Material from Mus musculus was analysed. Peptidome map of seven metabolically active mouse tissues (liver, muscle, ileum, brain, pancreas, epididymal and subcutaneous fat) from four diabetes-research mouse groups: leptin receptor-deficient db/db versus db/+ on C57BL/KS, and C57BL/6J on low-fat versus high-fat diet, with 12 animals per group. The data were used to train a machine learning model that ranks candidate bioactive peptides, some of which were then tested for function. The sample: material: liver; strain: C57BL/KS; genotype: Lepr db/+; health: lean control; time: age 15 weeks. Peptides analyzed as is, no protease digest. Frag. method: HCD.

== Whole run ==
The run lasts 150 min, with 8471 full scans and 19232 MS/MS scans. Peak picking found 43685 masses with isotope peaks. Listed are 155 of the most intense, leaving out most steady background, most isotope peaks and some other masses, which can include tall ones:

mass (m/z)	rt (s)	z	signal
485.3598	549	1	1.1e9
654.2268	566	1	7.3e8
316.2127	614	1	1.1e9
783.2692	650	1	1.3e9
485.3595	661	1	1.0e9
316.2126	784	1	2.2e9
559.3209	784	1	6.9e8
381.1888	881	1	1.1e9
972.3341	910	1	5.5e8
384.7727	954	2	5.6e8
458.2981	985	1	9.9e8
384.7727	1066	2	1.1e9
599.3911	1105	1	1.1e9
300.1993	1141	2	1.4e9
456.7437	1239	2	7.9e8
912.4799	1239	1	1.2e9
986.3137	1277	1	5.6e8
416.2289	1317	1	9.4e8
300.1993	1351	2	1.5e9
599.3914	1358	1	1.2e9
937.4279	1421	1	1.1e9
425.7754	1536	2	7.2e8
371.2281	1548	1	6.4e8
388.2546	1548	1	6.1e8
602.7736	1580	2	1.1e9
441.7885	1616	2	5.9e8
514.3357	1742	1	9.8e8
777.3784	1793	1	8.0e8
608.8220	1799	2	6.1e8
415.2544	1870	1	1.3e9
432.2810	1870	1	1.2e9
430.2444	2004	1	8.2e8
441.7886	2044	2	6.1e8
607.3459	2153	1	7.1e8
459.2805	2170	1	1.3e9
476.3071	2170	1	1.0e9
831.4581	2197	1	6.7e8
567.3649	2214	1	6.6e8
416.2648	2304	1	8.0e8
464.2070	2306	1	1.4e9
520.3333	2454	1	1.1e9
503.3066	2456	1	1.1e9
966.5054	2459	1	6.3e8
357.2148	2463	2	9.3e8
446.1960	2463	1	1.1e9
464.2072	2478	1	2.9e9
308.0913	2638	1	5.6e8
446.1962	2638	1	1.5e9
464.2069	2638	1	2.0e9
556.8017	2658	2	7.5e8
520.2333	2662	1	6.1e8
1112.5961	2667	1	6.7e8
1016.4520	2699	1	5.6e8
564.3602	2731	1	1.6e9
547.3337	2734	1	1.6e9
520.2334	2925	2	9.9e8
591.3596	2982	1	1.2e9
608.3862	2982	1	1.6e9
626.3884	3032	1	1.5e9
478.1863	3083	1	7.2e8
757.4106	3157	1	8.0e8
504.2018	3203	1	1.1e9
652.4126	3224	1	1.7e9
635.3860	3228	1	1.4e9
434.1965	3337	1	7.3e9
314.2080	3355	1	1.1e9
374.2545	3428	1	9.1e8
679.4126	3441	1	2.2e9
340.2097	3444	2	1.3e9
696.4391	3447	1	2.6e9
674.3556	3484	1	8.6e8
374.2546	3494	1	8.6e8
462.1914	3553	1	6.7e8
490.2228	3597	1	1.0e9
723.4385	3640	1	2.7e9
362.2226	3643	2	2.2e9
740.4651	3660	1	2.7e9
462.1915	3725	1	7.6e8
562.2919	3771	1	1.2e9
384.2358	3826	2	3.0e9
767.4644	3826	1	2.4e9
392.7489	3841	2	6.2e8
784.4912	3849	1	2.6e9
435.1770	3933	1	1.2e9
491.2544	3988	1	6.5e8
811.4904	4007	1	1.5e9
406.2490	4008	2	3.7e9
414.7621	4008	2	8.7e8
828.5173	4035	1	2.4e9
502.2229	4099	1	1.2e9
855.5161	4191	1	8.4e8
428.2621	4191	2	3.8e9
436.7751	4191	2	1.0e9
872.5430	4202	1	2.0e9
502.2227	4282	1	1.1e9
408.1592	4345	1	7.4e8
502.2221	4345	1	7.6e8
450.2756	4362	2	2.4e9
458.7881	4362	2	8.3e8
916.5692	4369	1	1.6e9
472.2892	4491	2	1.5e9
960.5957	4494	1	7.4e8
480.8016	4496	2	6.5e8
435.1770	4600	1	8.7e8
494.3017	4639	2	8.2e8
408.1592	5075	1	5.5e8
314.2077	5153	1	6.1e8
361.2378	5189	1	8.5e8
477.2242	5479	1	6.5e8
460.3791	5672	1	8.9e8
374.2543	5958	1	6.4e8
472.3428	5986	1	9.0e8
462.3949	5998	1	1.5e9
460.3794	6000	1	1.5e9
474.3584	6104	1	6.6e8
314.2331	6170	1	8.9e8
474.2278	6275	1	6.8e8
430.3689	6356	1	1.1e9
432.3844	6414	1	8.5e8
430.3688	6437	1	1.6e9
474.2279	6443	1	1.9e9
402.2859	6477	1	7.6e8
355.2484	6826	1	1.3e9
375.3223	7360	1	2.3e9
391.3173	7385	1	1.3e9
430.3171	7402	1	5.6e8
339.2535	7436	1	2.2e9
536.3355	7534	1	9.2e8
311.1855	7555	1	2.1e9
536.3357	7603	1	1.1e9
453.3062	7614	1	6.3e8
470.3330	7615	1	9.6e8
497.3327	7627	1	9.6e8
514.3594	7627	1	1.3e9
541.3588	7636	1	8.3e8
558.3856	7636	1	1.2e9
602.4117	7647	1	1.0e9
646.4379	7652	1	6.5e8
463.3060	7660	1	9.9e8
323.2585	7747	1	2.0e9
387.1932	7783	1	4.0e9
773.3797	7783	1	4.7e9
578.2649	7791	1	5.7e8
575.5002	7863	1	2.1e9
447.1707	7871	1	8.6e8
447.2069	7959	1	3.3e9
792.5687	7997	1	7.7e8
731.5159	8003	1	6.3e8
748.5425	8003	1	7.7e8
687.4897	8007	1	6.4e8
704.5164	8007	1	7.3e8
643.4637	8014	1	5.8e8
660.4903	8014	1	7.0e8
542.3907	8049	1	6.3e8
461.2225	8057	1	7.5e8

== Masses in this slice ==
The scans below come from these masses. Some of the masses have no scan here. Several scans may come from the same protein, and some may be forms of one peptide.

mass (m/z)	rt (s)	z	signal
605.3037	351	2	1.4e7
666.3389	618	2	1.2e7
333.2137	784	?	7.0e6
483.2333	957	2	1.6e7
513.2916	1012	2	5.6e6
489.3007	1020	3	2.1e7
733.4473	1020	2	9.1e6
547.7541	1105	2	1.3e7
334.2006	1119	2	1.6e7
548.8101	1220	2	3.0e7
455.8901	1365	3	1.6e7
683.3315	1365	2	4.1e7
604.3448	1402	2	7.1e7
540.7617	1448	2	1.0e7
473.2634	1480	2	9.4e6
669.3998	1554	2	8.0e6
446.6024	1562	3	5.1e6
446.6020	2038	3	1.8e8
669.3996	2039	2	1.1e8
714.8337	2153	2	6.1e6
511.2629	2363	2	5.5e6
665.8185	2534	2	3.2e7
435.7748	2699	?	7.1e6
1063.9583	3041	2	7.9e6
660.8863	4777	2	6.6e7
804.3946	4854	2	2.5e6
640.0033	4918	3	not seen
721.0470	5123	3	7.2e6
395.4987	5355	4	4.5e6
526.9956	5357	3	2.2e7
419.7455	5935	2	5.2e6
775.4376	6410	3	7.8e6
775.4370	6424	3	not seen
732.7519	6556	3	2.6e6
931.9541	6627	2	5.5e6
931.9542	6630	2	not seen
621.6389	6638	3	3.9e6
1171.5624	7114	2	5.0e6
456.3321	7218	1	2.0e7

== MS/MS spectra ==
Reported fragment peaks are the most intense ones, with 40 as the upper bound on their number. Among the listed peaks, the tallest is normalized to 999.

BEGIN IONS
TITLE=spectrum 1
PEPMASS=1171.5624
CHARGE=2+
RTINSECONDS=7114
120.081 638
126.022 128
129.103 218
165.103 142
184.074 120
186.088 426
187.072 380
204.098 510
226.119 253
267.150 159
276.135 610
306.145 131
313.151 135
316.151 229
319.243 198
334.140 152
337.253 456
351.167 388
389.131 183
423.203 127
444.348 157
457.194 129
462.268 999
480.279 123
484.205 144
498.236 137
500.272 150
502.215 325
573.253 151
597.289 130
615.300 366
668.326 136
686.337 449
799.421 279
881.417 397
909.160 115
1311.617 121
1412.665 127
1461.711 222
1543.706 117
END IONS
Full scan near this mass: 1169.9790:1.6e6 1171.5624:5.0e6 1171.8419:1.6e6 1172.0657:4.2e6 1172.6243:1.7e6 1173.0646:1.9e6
Annotation: 204.098 y2; 351.167 y3; 498.236 y4; 881.417 y8; 1311.617 y12; 1412.665 y13; 1543.706 y14; 187.072 b2; 389.131 b4; 502.215 b5; 615.300 b6; 686.337 b7; 799.421 b8; 1461.711 b14; 186.088 y2-H2O; 334.140 y3-NH3; 484.205 b5-H2O; 597.289 b6-H2O; 668.326 b7-H2O; 226.119 PQ internal; 276.135 FQ internal; 306.145 SAF internal; 313.151 PQS internal; 316.151 SDL internal; 423.203 FFQ internal; 120.081 Imm-F
Possible peptides:
  ADSDLLALMTGKMNPQSAFFQG	high
From: Sterol carrier protein 2 (Scp2, P32020)

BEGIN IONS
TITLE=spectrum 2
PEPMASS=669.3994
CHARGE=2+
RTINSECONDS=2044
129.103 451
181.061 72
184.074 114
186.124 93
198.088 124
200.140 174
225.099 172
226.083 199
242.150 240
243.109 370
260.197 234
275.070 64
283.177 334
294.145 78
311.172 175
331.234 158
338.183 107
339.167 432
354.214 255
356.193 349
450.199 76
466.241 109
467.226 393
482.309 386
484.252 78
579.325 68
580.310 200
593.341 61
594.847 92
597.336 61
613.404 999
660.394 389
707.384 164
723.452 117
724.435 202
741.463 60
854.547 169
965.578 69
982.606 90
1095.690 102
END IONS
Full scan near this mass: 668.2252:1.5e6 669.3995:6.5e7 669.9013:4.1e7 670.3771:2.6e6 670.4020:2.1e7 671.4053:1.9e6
Annotation: 260.197 y2; 331.234 y3; 613.404 y6; 741.463 y7; 854.547 y8; 982.606 y9; 1095.690 y10; 243.109 b2; 356.193 b3; 484.252 b4; 597.336 b5; 724.435 y7-NH3; 965.578 y9-NH3; 225.099 b2-H2O; 226.083 b2-NH3; 338.183 b3-H2O; 339.167 b3-NH3; 466.241 b4-H2O; 467.226 b4-NH3; 579.325 b5-H2O; 580.310 b5-NH3; 707.384 b6-H2O; 594.847 b11-H2O++; 660.394 p-H2O++; 186.124 GK internal; 200.140 KA internal; 242.150 LQ internal; 283.177 PGK internal; 354.214 PGKA internal; 482.309 PGKAK internal
Possible peptides:
  QNLQLQPGKAKL	high
From: Sterol carrier protein 2 (Scp2, P32020)

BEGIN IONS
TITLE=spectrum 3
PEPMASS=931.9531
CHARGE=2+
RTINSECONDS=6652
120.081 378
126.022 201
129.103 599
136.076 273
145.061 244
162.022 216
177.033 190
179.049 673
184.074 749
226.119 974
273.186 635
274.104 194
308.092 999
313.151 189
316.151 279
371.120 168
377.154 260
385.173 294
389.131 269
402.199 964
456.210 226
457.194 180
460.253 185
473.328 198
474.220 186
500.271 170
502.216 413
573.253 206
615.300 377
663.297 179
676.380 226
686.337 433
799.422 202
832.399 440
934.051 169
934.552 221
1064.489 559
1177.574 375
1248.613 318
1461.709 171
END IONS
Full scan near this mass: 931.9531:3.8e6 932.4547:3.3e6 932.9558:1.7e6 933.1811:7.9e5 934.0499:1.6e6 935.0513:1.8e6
Compared with scan 1, this peptide measures about 479.22 Da lighter. Recurring here: scan 1's b4, b5, b6, b7, b8 and b14. Shifted by that mass: that scan's y8 to 402.199 (y4 here), y12 to 832.399 (y8 here), y14 to 1064.489 (y10 here).
Annotation: 402.199 y4; 832.399 y8; 1064.489 y10; 1177.574 y11; 1248.613 y12; 274.104 b3; 389.131 b4; 502.216 b5; 615.300 b6; 686.337 b7; 799.422 b8; 1461.709 b14; 385.173 y4-NH3; 371.120 b4-H2O; 474.220 a5; 313.151 PQS internal; 316.151 SDL internal
Possible peptides:
  ADSDLLALMTGKMNPQSA	fairly high
From: Sterol carrier protein 2 (Scp2, P32020)

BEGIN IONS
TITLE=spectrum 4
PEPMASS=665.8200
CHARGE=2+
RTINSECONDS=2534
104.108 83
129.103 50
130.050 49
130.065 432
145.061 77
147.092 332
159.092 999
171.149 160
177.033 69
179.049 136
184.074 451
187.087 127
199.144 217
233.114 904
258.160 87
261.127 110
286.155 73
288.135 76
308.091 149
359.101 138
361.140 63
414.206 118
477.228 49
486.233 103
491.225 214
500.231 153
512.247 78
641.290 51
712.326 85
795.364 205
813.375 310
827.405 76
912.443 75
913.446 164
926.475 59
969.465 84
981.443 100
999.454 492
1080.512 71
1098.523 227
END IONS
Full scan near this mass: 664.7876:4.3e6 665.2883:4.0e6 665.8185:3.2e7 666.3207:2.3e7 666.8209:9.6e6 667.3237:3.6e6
Annotation: 233.114 y2; 512.247 b6; 641.290 b7; 712.326 b8; 813.375 b9; 999.454 b10; 500.231 b10++; 1098.523 b11; 795.364 b9-H2O; 981.443 b10-H2O; 491.225 b10-H2O++; 1080.512 b11-H2O; 145.061 a2; 171.149 VV-CO internal; 199.144 VV internal; 258.160 WV-CO internal; 286.155 WV internal; 288.135 TW internal; 159.092 Imm-W
Possible peptides:
  DGPGGKEATWVVD	high
From: Sterol carrier protein 2 (Scp2, P32020)

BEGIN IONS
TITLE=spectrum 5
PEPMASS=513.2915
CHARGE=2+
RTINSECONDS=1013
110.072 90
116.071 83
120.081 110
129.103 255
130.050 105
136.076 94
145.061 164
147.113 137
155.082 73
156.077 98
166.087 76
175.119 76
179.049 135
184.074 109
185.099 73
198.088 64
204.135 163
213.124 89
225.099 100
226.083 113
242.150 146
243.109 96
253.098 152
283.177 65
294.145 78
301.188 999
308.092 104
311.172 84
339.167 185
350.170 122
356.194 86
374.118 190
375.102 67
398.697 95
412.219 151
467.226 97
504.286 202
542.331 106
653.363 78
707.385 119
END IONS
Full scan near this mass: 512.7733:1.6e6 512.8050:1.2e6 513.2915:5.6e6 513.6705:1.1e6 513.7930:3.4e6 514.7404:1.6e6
Against scan 2, this peptide measures about 312.22 Da lighter. The peaks in common include that scan's b2 and b3. Shifted by that mass: that scan's y6 to 301.188 (y3 here), y8 to 542.331 (y5 here).
Annotation: 147.113 y1; 204.135 y2; 301.188 y3; 542.331 y5; 243.109 b2; 356.194 b3; 129.103 y1-H2O; 283.177 y3-H2O; 412.219 y4-NH3; 653.363 y6-NH3; 225.099 b2-H2O; 226.083 b2-NH3; 339.167 b3-NH3; 467.226 b4-NH3; 707.385 b6-H2O; 504.286 p-H2O++; 155.082 PG internal; 242.150 LQ internal
Possible peptides:
  QNLQLQPGK	high
From: Sterol carrier protein 2 (Scp2, P32020)

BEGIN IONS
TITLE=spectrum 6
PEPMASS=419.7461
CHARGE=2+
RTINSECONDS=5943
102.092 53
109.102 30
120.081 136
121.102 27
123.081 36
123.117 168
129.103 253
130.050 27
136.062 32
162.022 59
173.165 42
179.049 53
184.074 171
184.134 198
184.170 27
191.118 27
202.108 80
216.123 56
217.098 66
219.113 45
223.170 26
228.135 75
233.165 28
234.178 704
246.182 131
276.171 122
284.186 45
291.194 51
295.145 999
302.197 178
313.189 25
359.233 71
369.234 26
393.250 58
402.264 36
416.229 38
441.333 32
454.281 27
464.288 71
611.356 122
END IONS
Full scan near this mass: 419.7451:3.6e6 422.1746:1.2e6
Annotation: 246.182 y2; 393.250 y3; 464.288 y4; 611.356 y5; 228.135 b3; 120.081 Imm-F
Possible peptides:
  GGIFAFKV	fairly high
From: Sterol carrier protein 2 (Scp2, P32020)

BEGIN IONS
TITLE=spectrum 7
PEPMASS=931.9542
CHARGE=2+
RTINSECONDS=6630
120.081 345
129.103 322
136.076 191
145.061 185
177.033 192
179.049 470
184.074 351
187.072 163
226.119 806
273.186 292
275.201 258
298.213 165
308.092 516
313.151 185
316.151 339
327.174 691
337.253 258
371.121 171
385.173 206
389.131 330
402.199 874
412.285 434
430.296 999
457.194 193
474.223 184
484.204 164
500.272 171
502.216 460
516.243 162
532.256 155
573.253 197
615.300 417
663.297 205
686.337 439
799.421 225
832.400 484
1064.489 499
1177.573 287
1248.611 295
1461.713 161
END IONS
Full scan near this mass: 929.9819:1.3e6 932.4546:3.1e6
Same precursor as scan 3 and at about the same time. Recurring here: scan 3's b7, b8, b14, y4, y8, y10, y11 and y12.
Annotation: 402.199 y4; 516.243 y5; 832.400 y8; 1064.489 y10; 1177.573 y11; 1248.611 y12; 187.072 b2; 389.131 b4; 502.216 b5; 615.300 b6; 686.337 b7; 799.421 b8; 1461.713 b14; 385.173 y4-NH3; 371.121 b4-H2O; 484.204 b5-H2O; 474.223 a5; 298.213 LLA internal; 313.151 PQS internal; 316.151 SDL internal
Possible peptides:
  ADSDLLALMTGKMNPQSA	high
From: Sterol carrier protein 2 (Scp2, P32020)

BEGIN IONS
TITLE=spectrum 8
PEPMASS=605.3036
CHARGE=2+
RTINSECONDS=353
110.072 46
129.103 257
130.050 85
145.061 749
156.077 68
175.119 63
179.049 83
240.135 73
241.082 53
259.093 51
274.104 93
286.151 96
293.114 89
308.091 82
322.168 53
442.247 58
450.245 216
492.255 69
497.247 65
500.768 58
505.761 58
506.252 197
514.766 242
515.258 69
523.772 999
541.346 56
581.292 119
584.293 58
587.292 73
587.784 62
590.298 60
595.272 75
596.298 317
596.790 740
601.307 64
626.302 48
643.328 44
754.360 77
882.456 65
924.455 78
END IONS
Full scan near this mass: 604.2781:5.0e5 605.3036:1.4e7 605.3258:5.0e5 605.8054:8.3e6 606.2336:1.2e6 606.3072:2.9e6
Annotation: 924.455 y7; 130.050 b1; 286.151 b2; 643.328 b5; 322.168 b5++; 450.245 b7++; 514.766 b8++; 293.114 y2-H2O; 626.302 b5-NH3; 754.360 b6-NH3; 882.456 b7-NH3; 505.761 b8-H2O++; 506.252 b8-NH3++; 596.298 p-H2O++; 596.790 p-NH3++
Possible peptides:
  (ac)-SRSNRQKEY	high
From: Hepatoma-derived growth factor (Hdgf, P51859)

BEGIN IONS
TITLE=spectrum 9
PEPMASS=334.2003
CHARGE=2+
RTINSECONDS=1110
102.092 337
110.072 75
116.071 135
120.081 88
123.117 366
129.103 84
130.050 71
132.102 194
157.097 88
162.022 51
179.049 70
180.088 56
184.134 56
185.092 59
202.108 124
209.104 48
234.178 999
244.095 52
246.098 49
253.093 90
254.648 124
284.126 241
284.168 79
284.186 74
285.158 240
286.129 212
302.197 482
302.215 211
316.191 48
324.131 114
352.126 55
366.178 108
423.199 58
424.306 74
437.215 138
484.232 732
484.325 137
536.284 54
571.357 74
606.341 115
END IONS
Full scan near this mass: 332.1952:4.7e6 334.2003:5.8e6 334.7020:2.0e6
Annotation: none made
Possible peptides: unknown

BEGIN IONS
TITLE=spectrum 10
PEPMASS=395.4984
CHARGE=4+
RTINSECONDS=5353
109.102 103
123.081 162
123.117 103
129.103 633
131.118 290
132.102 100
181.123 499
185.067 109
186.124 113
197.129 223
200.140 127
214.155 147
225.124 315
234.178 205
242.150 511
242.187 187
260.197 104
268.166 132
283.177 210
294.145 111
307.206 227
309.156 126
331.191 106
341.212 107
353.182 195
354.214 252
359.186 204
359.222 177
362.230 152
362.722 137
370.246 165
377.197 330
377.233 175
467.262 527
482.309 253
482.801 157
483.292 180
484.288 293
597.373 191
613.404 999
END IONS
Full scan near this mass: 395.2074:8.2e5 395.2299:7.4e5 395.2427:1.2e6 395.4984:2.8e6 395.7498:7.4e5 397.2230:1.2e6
Compared with scan 2, the neutral mass is about 241.18 Da heavier. The peaks in common include that scan's y2 and y6. Moved by the same mass: scan 2's b2 to 484.288 (b4 here), b3 to 597.373 (b5 here).
Annotation: 132.102 y1; 260.197 y2; 613.404 y6; 307.206 y6++; 242.187 b2; 370.246 b3; 484.288 b4; 597.373 b5; 362.722 y7-NH3++; 467.262 b4-NH3; 354.214 b6-H2O++; 283.177 PGK internal; 482.309 PGKAK internal; 483.292 LQLQ internal
Possible peptides:
  KLQNLQLQPGKAKL	high
From: Sterol carrier protein 2 (Scp2, P32020)

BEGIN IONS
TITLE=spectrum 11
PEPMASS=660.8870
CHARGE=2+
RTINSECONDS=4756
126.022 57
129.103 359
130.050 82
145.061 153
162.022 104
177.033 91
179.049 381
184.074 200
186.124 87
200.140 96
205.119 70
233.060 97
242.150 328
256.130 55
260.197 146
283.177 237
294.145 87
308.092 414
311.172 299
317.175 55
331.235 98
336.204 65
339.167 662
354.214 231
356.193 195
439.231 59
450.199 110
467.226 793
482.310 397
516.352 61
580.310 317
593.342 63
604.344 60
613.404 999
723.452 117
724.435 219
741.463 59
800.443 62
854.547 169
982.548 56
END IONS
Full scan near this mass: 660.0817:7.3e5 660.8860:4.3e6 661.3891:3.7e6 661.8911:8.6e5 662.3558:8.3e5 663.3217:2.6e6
Against scan 2, this peptide measures about 17.02 Da lighter. Shared peaks include scan 2's y2, y3, y6, y7 and y8. Moved by the same mass: that scan's b3 to 339.167, b4 to 467.226, b5 to 580.310.
Annotation: 260.197 y2; 331.235 y3; 516.352 y5; 613.404 y6; 741.463 y7; 854.547 y8; 339.167 b3; 467.226 b4; 580.310 b5; 724.435 y7-NH3; 450.199 b4-NH3; 311.172 a3; 439.231 a4; 186.124 GK internal; 200.140 KA internal; 242.150 LQ internal; 283.177 PGK internal; 354.214 PGKA internal; 356.193 NLQ internal; 482.310 PGKAK internal
Possible peptides:
  (pyro)-QNLQLQPGKAKL	high
From: Sterol carrier protein 2 (Scp2, P32020)

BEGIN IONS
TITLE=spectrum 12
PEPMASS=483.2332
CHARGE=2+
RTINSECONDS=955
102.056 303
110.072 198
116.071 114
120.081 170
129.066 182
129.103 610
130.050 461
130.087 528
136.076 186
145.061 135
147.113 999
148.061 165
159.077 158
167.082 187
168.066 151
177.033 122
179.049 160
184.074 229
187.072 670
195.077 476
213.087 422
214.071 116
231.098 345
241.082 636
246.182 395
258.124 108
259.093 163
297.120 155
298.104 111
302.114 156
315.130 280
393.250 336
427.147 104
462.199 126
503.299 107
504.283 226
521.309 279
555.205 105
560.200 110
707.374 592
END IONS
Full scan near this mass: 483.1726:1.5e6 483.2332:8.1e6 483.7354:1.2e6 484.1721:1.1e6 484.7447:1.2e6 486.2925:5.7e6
Annotation: 147.113 y1; 246.182 y2; 393.250 y3; 521.309 y4; 707.374 y6; 259.093 b2; 129.103 y1-H2O; 130.087 y1-NH3; 503.299 y4-H2O; 504.283 y4-NH3; 241.082 b2-H2O; 298.104 b3-H2O; 427.147 b4-H2O; 555.205 b5-H2O; 102.056 a1; 231.098 a2; 159.077 EG-CO internal; 187.072 EG internal; 297.120 GEQ-H2O internal; 315.130 GEQ internal; 462.199 GEQF internal; 120.081 Imm-F
Possible peptides:
  EEGEQFVK	high
From: Sterol carrier protein 2 (Scp2, P32020)

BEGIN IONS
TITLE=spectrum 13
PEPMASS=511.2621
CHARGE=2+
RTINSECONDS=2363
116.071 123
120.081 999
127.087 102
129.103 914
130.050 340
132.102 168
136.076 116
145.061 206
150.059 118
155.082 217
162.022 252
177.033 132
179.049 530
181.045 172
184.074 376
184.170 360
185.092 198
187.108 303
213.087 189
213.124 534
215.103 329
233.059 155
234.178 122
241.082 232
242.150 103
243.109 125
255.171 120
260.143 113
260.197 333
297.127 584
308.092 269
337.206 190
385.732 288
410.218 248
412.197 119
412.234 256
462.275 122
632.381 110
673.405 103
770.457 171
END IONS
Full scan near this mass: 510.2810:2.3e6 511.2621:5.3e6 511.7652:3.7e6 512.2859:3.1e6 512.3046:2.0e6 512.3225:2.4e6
Annotation: 132.102 y1; 260.197 y2; 462.275 y4; 632.381 y6; 243.109 b3
Possible peptides:
  AGNM(ox)GLAMKL	fairly high
From: Sterol carrier protein 2 (Scp2, P32020)

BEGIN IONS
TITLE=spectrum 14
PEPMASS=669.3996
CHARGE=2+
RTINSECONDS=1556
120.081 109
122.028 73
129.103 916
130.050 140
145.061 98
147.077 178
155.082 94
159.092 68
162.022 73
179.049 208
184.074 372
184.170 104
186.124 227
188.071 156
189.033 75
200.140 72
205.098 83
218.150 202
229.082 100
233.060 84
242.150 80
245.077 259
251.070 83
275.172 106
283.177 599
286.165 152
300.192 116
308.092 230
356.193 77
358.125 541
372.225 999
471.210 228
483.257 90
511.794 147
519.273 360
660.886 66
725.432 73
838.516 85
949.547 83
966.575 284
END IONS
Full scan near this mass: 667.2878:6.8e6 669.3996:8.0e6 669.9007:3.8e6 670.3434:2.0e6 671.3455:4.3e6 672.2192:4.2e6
Annotation: 218.150 y2; 275.172 y3; 372.225 y4; 725.432 b6; 838.516 b7; 966.575 b8; 200.140 y2-H2O; 483.257 y5-NH3; 949.547 b8-NH3; 660.886 p-NH3++; 283.177 PGK internal; 356.193 LQN internal
Possible peptides:
  KLQNLQLQPGKA	fairly high
From: Sterol carrier protein 2 (Scp2, P32020)

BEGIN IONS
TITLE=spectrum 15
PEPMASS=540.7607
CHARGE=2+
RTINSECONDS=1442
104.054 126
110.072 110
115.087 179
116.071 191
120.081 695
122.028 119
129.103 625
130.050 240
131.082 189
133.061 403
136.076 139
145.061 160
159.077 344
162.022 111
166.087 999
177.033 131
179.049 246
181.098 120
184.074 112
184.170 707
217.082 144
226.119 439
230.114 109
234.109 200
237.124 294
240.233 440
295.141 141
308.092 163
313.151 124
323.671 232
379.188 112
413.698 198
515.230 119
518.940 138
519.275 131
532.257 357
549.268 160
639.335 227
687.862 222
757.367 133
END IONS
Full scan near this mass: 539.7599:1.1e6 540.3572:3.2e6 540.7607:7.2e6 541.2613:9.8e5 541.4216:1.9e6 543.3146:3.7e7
Annotation: 166.087 y1; 237.124 y2; 549.268 y5; 159.077 b2; 532.257 b5; 757.367 b7; 379.188 b7++; 515.230 b5-NH3; 413.698 b8-H2O++; 131.082 a2; 295.141 PQS-H2O internal; 313.151 PQS internal; 104.054 Imm-M; 120.081 Imm-F
Possible peptides:
  TGKMNPQSAF	high
From: Sterol carrier protein 2 (Scp2, P32020)

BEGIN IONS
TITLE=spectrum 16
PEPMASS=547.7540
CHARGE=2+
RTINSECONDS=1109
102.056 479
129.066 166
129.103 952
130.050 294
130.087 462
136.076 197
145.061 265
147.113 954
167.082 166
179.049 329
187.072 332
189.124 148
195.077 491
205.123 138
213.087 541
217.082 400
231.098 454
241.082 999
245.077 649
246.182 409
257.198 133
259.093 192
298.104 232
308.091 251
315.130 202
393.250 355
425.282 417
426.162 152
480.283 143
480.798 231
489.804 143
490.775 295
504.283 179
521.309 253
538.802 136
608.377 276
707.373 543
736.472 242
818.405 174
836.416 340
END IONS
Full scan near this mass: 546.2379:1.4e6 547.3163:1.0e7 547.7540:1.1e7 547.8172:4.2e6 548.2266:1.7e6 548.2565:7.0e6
Against scan 12, this peptide measures about 129.04 Da heavier. Shared peaks include scan 12's b2, y1, y2, y3, y4 and y6.
Annotation: 147.113 y1; 246.182 y2; 393.250 y3; 521.309 y4; 707.373 y6; 836.416 y7; 259.093 b2; 129.103 y1-H2O; 130.087 y1-NH3; 504.283 y4-NH3; 818.405 y7-H2O; 241.082 b2-H2O; 102.056 a1; 231.098 a2; 187.072 EG internal; 315.130 GEQ internal
Possible peptides:
  EEEGEQFVK	high
From: Sterol carrier protein 2 (Scp2, P32020)

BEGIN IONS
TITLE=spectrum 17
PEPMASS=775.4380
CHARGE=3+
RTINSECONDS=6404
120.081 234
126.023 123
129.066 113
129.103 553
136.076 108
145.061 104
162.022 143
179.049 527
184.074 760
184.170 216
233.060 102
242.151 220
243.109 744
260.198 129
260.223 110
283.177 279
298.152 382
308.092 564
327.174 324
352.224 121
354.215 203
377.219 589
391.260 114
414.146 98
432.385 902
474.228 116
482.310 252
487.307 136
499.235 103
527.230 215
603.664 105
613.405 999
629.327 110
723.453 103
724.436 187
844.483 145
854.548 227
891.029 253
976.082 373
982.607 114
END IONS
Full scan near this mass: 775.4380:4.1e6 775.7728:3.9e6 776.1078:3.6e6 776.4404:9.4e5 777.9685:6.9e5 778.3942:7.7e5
Compared with scan 2, the neutral mass is about 986.51 Da heavier. The peaks in common include scan 2's y2, y6, y8 and y9.
Annotation: 260.198 y2; 613.405 y6; 854.548 y8; 982.607 y9; 891.029 y16++; 976.082 y18++; 129.066 b2; 243.109 b3; 724.436 y7-NH3; 414.146 b5-NH3; 527.230 b6-NH3; 242.151 GLA internal; 283.177 PGK internal; 354.215 PGKA internal; 482.310 PGKAK internal
Possible peptides:
  AGNMGLAMKLQNLQLQPGKAKL	fairly high
From: Sterol carrier protein 2 (Scp2, P32020)

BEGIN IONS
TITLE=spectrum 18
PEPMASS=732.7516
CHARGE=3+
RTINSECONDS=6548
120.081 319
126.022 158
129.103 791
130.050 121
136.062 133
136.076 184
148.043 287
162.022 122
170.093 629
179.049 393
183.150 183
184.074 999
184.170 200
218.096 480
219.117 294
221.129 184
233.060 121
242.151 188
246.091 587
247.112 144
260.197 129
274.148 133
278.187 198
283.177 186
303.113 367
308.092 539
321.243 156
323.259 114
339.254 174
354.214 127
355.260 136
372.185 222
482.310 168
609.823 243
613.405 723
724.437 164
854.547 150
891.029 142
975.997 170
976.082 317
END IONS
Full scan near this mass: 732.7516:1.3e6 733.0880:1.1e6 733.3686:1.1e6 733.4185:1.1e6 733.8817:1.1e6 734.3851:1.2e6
Against scan 17, this peptide measures about 128.06 Da lighter. Recurring here: that scan's y2, y6, y8, y16++ and y18++.
Annotation: 260.197 y2; 613.405 y6; 854.547 y8; 891.029 y16++; 976.082 y18++; 246.091 b2; 303.113 b3; 724.437 y7-NH3; 218.096 a2; 242.151 GLA internal; 283.177 PGK internal; 354.214 PGKA internal; 482.310 PGKAK internal
Possible peptides:
  NMGLAMKLQNLQLQPGKAKL	fairly high
From: Sterol carrier protein 2 (Scp2, P32020)

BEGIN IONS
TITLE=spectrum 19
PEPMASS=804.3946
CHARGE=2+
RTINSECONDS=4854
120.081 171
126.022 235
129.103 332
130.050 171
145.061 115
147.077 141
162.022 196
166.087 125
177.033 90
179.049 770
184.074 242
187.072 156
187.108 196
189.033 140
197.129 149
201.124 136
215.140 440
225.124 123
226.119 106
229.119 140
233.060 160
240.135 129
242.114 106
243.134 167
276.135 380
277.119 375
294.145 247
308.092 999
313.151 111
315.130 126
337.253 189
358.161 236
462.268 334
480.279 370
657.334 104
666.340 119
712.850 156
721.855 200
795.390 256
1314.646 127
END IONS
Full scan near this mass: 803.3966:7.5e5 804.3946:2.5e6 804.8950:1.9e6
Annotation: 166.087 y1; 294.145 y2; 243.134 b2; 1314.646 b11; 721.855 b12++; 276.135 y2-H2O; 277.119 y2-NH3; 225.124 b2-H2O; 712.850 b12-H2O++; 215.140 a2; 795.390 p-H2O++; 315.130 GEQ internal; 120.081 Imm-F
Possible peptides:
  EIEKKLEEEGEQF	fairly high
From: Sterol carrier protein 2 (Scp2, P32020)

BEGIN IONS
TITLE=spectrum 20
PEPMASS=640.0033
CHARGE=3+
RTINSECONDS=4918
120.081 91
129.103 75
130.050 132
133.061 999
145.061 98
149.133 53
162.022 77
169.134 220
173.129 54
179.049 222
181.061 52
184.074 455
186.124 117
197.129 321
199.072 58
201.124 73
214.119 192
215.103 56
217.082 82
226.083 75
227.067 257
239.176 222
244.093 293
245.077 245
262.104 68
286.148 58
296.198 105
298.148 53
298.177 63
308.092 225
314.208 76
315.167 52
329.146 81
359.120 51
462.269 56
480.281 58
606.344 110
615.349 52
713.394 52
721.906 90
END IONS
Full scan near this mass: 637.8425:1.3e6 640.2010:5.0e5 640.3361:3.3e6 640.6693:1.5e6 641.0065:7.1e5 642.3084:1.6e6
Annotation: 133.061 y1; 262.104 y2; 197.129 b2; 296.198 b3; 615.349 b11++; 721.906 b13++; 244.093 y2-H2O; 245.077 y2-NH3; 359.120 y3-H2O; 480.281 b5-H2O; 606.344 b11-H2O++; 713.394 b13-NH3++; 169.134 a2; 173.129 VT-CO internal; 186.124 VN-CO internal; 201.124 VT internal; 214.119 VN internal; 215.103 VD internal; 298.177 PVT internal; 315.167 TVN internal; 329.146 NVD internal; 120.081 Imm-F
Possible peptides:
  VPVTTFKNLQTVNVDEN	fairly high
From: Large ribosomal subunit protein eL31 (Rpl31, P62900)

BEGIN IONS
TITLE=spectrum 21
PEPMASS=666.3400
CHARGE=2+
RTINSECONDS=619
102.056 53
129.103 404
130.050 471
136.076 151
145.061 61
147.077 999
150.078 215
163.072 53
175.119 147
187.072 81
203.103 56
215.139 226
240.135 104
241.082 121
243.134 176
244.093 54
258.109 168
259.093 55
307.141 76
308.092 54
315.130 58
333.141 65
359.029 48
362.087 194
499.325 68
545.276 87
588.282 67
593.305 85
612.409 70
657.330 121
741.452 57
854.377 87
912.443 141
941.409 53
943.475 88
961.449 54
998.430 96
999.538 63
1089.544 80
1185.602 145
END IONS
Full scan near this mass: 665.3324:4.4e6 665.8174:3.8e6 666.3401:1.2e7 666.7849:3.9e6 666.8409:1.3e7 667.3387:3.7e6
Annotation: 147.077 y1; 333.141 y3; 961.449 y8; 1089.544 y9; 545.276 y9++; 243.134 b2; 499.325 b4; 612.409 b5; 741.452 b6; 999.538 b8; 1185.602 b10; 593.305 b10++; 130.050 y1-NH3; 258.109 y2-H2O; 259.093 y2-NH3; 315.130 y3-H2O; 215.139 a2; 657.330 p-H2O++; 187.072 EG internal; 102.056 Imm-E
Possible peptides:
  IEKKLEEEGEQ	high
From: Sterol carrier protein 2 (Scp2, P32020)

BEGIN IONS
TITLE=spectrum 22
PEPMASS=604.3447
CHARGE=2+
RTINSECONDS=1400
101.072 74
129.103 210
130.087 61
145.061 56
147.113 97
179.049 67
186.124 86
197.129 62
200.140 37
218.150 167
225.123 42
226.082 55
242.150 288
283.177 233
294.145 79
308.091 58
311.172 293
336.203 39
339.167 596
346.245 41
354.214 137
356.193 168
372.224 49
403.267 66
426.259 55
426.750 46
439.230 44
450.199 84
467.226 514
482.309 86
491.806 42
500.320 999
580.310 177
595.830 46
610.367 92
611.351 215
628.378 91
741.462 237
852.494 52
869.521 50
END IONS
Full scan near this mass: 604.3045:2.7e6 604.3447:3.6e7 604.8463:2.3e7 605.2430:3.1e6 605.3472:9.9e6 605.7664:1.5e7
Against scan 11, the neutral mass is about 113.08 Da lighter. The peaks in common include scan 11's b3, b4 and b5. Shifted by that mass: scan 11's y2 to 147.113 (y1 here), y3 to 218.150 (y2 here), y5 to 403.267 (y4 here), y6 to 500.320 (y5 here), y7 to 628.378 (y6 here).
Annotation: 147.113 y1; 218.150 y2; 346.245 y3; 403.267 y4; 500.320 y5; 628.378 y6; 741.462 y7; 869.521 y8; 491.806 y9++; 226.082 b2; 339.167 b3; 467.226 b4; 580.310 b5; 129.103 y1-H2O; 130.087 y1-NH3; 200.140 y2-H2O; 242.150 y5-NH3++; 611.351 y6-NH3; 852.494 y8-NH3; 426.750 y8-NH3++; 450.199 b4-NH3; 311.172 a3; 439.230 a4; 595.830 p-NH3++; 186.124 GK internal; 283.177 PGK internal; 354.214 PGKA internal; 356.193 NLQ internal; 101.072 Imm-Q
Possible peptides:
  (pyro)-QNLQLQPGKAK	high
From: Sterol carrier protein 2 (Scp2, P32020)

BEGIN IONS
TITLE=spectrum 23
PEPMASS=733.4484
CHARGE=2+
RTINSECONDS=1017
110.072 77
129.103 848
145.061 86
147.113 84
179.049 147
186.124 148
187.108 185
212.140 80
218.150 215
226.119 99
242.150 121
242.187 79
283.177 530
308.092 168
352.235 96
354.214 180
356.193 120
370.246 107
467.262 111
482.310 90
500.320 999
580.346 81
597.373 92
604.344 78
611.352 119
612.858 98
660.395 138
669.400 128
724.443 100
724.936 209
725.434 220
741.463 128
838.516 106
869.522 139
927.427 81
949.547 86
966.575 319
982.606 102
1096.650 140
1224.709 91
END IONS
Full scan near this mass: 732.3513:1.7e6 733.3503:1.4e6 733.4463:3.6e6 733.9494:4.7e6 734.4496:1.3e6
Against scan 10, the neutral mass is about 113.08 Da lighter. Recurring here: scan 10's b2, b3 and b5. Shifted by that mass: that scan's y2 to 147.113 (y1 here), y6 to 500.320 (y5 here).
Annotation: 147.113 y1; 218.150 y2; 500.320 y5; 741.463 y7; 869.522 y8; 982.606 y9; 1096.650 y10; 1224.709 y11; 612.858 y11++; 669.400 y12++; 242.187 b2; 370.246 b3; 597.373 b5; 725.434 b6; 838.516 b7; 966.575 b8; 660.395 b12++; 129.103 y1-H2O; 611.352 y6-NH3; 604.344 y11-NH3++; 352.235 b3-H2O; 467.262 b4-NH3; 580.346 b5-NH3; 354.214 b6-H2O++; 949.547 b8-NH3; 724.443 p-H2O++; 724.936 p-NH3++; 186.124 GK internal; 226.119 QP internal; 242.150 LQ internal; 283.177 PGK internal; 356.193 LQN internal
Possible peptides:
  KLQNLQLQPGKAK	high
From: Sterol carrier protein 2 (Scp2, P32020)

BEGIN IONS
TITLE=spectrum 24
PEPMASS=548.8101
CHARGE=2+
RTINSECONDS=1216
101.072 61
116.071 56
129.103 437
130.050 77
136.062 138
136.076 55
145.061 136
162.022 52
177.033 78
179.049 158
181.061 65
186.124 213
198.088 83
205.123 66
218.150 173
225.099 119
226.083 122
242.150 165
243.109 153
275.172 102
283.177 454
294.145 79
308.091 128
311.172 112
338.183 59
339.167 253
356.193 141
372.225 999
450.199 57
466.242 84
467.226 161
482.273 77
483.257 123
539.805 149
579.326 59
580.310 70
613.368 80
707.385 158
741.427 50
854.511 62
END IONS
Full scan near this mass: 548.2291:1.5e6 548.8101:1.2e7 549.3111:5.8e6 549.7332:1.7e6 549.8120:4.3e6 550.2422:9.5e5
Relative to scan 5, this peptide measures about 71.04 Da heavier. Recurring here: scan 5's b2 and b3. Moved by the same mass: scan 5's y1 to 218.150 (y2 here), y2 to 275.172 (y3 here), y3 to 372.225 (y4 here), y5 to 613.368 (y6 here).
Annotation: 218.150 y2; 275.172 y3; 372.225 y4; 613.368 y6; 741.427 y7; 854.511 y8; 243.109 b2; 356.193 b3; 483.257 y5-NH3; 225.099 b2-H2O; 226.083 b2-NH3; 338.183 b3-H2O; 339.167 b3-NH3; 466.242 b4-H2O; 467.226 b4-NH3; 579.326 b5-H2O; 580.310 b5-NH3; 707.385 b6-H2O; 101.072 a1; 539.805 p-H2O++; 186.124 GK internal; 242.150 LQ internal; 283.177 PGK internal
Possible peptides:
  QNLQLQPGKA	high
From: Sterol carrier protein 2 (Scp2, P32020)

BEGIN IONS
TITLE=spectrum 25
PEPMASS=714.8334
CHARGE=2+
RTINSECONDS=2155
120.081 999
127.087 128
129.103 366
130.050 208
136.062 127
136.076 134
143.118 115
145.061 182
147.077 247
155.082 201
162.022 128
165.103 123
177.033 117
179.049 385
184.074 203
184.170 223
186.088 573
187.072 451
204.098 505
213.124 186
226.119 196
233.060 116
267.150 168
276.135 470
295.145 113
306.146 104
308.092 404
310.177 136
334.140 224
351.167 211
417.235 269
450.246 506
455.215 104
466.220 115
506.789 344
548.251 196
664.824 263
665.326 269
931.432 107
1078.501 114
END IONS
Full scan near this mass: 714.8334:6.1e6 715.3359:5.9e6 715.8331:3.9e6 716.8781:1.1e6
Against scan 1, the neutral mass is about 913.46 Da lighter. The peaks in common include scan 1's y2 and y3. Moved by the same mass: that scan's b14 to 548.251 (b5 here).
Annotation: 204.098 y2; 351.167 y3; 548.251 b5; 931.432 b9; 466.220 b9++; 1078.501 b10; 186.088 y2-H2O; 187.072 y2-NH3; 334.140 y3-NH3; 306.146 SAF internal; 120.081 Imm-F
Possible peptides:
  TGKM(ox)NPQSAFFQG	fairly high
From: Sterol carrier protein 2 (Scp2, P32020)

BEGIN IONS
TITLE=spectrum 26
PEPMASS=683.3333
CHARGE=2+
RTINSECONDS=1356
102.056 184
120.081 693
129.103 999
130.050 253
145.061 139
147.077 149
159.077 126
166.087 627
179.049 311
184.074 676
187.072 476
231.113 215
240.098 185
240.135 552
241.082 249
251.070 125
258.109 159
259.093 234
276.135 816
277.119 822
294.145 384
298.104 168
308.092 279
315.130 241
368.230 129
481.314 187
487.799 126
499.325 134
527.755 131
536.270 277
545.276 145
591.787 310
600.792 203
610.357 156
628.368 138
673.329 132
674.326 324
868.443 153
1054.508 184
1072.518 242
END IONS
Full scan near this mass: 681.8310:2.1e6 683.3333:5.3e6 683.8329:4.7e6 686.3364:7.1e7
Relative to scan 19, the neutral mass is about 242.12 Da lighter. The peaks in common include that scan's y1 and y2. Moved by the same mass, divided by the ion's charge: scan 19's b11 to 1072.518 (b9 here), b12++ to 600.792 (b10++ here).
Annotation: 166.087 y1; 294.145 y2; 499.325 b4; 628.368 b5; 1072.518 b9; 600.792 b10++; 276.135 y2-H2O; 277.119 y2-NH3; 240.135 b2-H2O; 368.230 b3-H2O; 481.314 b4-H2O; 610.357 b5-H2O; 868.443 b7-H2O; 1054.508 b9-H2O; 527.755 b9-H2O++; 591.787 b10-H2O++; 102.056 a1; 674.326 p-H2O++; 159.077 EG-CO internal; 187.072 EG internal; 240.098 EQ-H2O internal; 241.082 EE-H2O internal; 258.109 EQ internal; 259.093 EE internal; 315.130 GEQ internal; 120.081 Imm-F
Possible peptides:
  EKKLEEEGEQF	fairly high
From: Sterol carrier protein 2 (Scp2, P32020)

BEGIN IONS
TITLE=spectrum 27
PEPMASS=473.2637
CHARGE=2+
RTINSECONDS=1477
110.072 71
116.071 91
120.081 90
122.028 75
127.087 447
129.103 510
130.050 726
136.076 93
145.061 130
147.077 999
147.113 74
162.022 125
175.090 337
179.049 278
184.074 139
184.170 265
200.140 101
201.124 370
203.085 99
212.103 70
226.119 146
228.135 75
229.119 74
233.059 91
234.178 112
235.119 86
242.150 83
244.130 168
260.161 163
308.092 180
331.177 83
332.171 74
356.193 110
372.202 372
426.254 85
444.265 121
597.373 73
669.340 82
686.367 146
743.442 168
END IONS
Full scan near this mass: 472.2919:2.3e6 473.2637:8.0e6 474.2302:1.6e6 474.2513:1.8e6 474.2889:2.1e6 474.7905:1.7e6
Annotation: 147.077 y1; 260.161 y2; 743.442 y6; 203.085 b2; 331.177 b3; 444.265 b4; 686.367 b6; 130.050 y1-NH3; 242.150 y2-H2O; 356.193 y3-H2O; 426.254 b4-H2O; 669.340 b6-NH3; 175.090 a2
Possible peptides:
  AMKLQNLQ	high
From: Sterol carrier protein 2 (Scp2, P32020)

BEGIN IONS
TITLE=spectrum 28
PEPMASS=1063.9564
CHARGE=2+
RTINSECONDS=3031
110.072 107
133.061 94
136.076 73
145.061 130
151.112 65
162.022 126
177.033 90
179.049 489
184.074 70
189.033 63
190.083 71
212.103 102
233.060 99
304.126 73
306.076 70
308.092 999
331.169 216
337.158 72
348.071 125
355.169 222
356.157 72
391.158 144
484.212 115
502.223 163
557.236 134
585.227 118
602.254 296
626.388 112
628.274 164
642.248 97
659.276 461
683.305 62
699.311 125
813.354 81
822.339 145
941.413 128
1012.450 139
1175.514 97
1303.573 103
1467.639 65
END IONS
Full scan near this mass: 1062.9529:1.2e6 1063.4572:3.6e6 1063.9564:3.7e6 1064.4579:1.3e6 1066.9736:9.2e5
Annotation: 133.061 y1; 190.083 y2; 212.103 b2; 1467.639 b16-H2O; 110.072 Imm-H
Possible peptides:
  NPGNDVRMAGGSGSQGHGSNGGN	low
From: Dermokine (Dmkn, Q6P253), if the peptide is right

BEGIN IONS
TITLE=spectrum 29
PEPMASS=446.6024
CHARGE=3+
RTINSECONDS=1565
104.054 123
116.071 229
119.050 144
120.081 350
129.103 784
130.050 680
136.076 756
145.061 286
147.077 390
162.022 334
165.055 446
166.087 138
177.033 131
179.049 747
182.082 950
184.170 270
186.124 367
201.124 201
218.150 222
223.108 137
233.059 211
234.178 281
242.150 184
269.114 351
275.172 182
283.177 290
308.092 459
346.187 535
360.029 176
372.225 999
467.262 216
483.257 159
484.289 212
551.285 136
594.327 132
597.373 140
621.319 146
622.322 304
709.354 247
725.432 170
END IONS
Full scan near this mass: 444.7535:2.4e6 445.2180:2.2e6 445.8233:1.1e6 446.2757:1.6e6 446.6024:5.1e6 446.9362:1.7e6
Same neutral mass as scan 14, at another charge and at about the same time. Shared peaks include that scan's b6, y2, y3 and y4.
Annotation: 218.150 y2; 275.172 y3; 372.225 y4; 484.289 b4; 597.373 b5; 725.432 b6; 201.124 y2-NH3; 483.257 y5-NH3; 467.262 b4-NH3
Possible peptides:
  KLQNLQLQPGKA	high
From: Sterol carrier protein 2 (Scp2, P32020)

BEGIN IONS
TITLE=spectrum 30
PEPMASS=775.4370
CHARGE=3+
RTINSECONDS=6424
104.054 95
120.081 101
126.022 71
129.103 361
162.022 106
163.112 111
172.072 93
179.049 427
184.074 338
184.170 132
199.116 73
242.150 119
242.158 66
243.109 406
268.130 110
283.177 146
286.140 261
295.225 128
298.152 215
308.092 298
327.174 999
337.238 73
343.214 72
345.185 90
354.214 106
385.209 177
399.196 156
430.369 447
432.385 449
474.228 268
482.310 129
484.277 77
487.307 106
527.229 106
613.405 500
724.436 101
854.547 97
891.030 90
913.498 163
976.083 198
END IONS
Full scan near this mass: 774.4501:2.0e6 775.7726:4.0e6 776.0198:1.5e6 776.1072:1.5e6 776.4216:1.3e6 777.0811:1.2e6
The same precursor as scan 17 and at about the same time. The peaks in common include that scan's b3, y6, y8, y16++ and y18++.
Annotation: 613.405 y6; 854.547 y8; 891.030 y16++; 976.083 y18++; 243.109 b3; 724.436 y7-NH3; 527.229 b6-NH3; 104.054 Imm-M
Possible peptides:
  AGNMGLAMKLQNLQLQPGKAKL	low
From: Sterol carrier protein 2 (Scp2, P32020), if the peptide is right

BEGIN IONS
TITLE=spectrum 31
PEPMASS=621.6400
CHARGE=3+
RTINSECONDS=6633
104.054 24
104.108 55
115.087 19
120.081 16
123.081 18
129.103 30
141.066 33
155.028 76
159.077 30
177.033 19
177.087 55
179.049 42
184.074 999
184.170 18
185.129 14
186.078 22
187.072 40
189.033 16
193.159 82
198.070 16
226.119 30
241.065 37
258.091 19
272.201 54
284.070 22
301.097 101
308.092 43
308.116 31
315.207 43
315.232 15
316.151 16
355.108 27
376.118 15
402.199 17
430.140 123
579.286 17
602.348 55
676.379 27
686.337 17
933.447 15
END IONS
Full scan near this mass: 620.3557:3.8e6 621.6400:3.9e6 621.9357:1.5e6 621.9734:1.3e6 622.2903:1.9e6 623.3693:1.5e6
The same neutral mass as scan 7, in a different charge state and at about the same time. The peaks in common include that scan's b2, b7 and y4.
Annotation: 177.087 y2; 402.199 y4; 933.447 y9; 187.072 b2; 686.337 b7; 159.077 a2; 104.054 Imm-M
Possible peptides:
  ADSDLLALMTGKMNPQSA	fairly high
From: Sterol carrier protein 2 (Scp2, P32020)

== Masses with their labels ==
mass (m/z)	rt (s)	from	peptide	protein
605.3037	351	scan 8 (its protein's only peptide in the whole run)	(ac)-SRSNRQKEY	Hdgf (rests on one peptide)
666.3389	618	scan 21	IEKKLEEEGEQ	Scp2
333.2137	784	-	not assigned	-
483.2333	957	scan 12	EEGEQFVK	Scp2
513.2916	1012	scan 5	QNLQLQPGK	Scp2
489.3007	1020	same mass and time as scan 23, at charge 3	KLQNLQLQPGKAK	Scp2
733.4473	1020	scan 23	KLQNLQLQPGKAK	Scp2
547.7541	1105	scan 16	EEEGEQFVK	Scp2
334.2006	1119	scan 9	not assigned	-
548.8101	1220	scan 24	QNLQLQPGKA	Scp2
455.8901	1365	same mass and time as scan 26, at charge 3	EKKLEEEGEQF	Scp2
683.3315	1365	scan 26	EKKLEEEGEQF	Scp2
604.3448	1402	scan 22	(pyro)-QNLQLQPGKAK	Scp2
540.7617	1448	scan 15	TGKMNPQSAF	Scp2
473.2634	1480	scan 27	AMKLQNLQ	Scp2
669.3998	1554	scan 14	KLQNLQLQPGKA	Scp2
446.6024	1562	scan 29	KLQNLQLQPGKA	Scp2
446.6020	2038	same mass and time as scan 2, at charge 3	QNLQLQPGKAKL	Scp2
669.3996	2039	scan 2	QNLQLQPGKAKL	Scp2
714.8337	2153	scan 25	TGKM(ox)NPQSAFFQG	Scp2
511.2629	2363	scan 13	AGNM(ox)GLAMKL	Scp2
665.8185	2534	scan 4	DGPGGKEATWVVD	Scp2
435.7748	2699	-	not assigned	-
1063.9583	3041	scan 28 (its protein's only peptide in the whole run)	NPGNDVRMAGGSGSQGHGSNGGN (uncertain)	Dmkn, if the peptide is right (rests on one peptide)
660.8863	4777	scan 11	(pyro)-QNLQLQPGKAKL	Scp2
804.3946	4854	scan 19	EIEKKLEEEGEQF	Scp2
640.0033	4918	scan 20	VPVTTFKNLQTVNVDEN	Rpl31
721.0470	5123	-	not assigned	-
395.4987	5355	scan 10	KLQNLQLQPGKAKL	Scp2
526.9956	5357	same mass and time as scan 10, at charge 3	KLQNLQLQPGKAKL	Scp2
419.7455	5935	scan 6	GGIFAFKV	Scp2
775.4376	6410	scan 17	AGNMGLAMKLQNLQLQPGKAKL	Scp2
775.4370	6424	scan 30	AGNMGLAMKLQNLQLQPGKAKL (uncertain)	Scp2, if the peptide is right
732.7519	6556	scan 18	NMGLAMKLQNLQLQPGKAKL	Scp2
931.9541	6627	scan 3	ADSDLLALMTGKMNPQSA	Scp2
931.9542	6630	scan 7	ADSDLLALMTGKMNPQSA	Scp2
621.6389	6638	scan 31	ADSDLLALMTGKMNPQSA	Scp2
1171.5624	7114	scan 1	ADSDLLALMTGKMNPQSAFFQG	Scp2
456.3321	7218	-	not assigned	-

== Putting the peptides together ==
- Scans 1, 2, 3, 4, 5, 6, 7, 10, 11, 12, 13, 14, 15, 16, 17, 18, 19, 21, 22, 23, 24, 25, 26, 27, 29 and 31: 22 peptides of Sterol carrier protein 2 (Scp2, P32020). These scans cover residues 439-453, 456-463, 465-477, 500-521 and 526-547 of its 547 residues. Scan 30 may belong here too.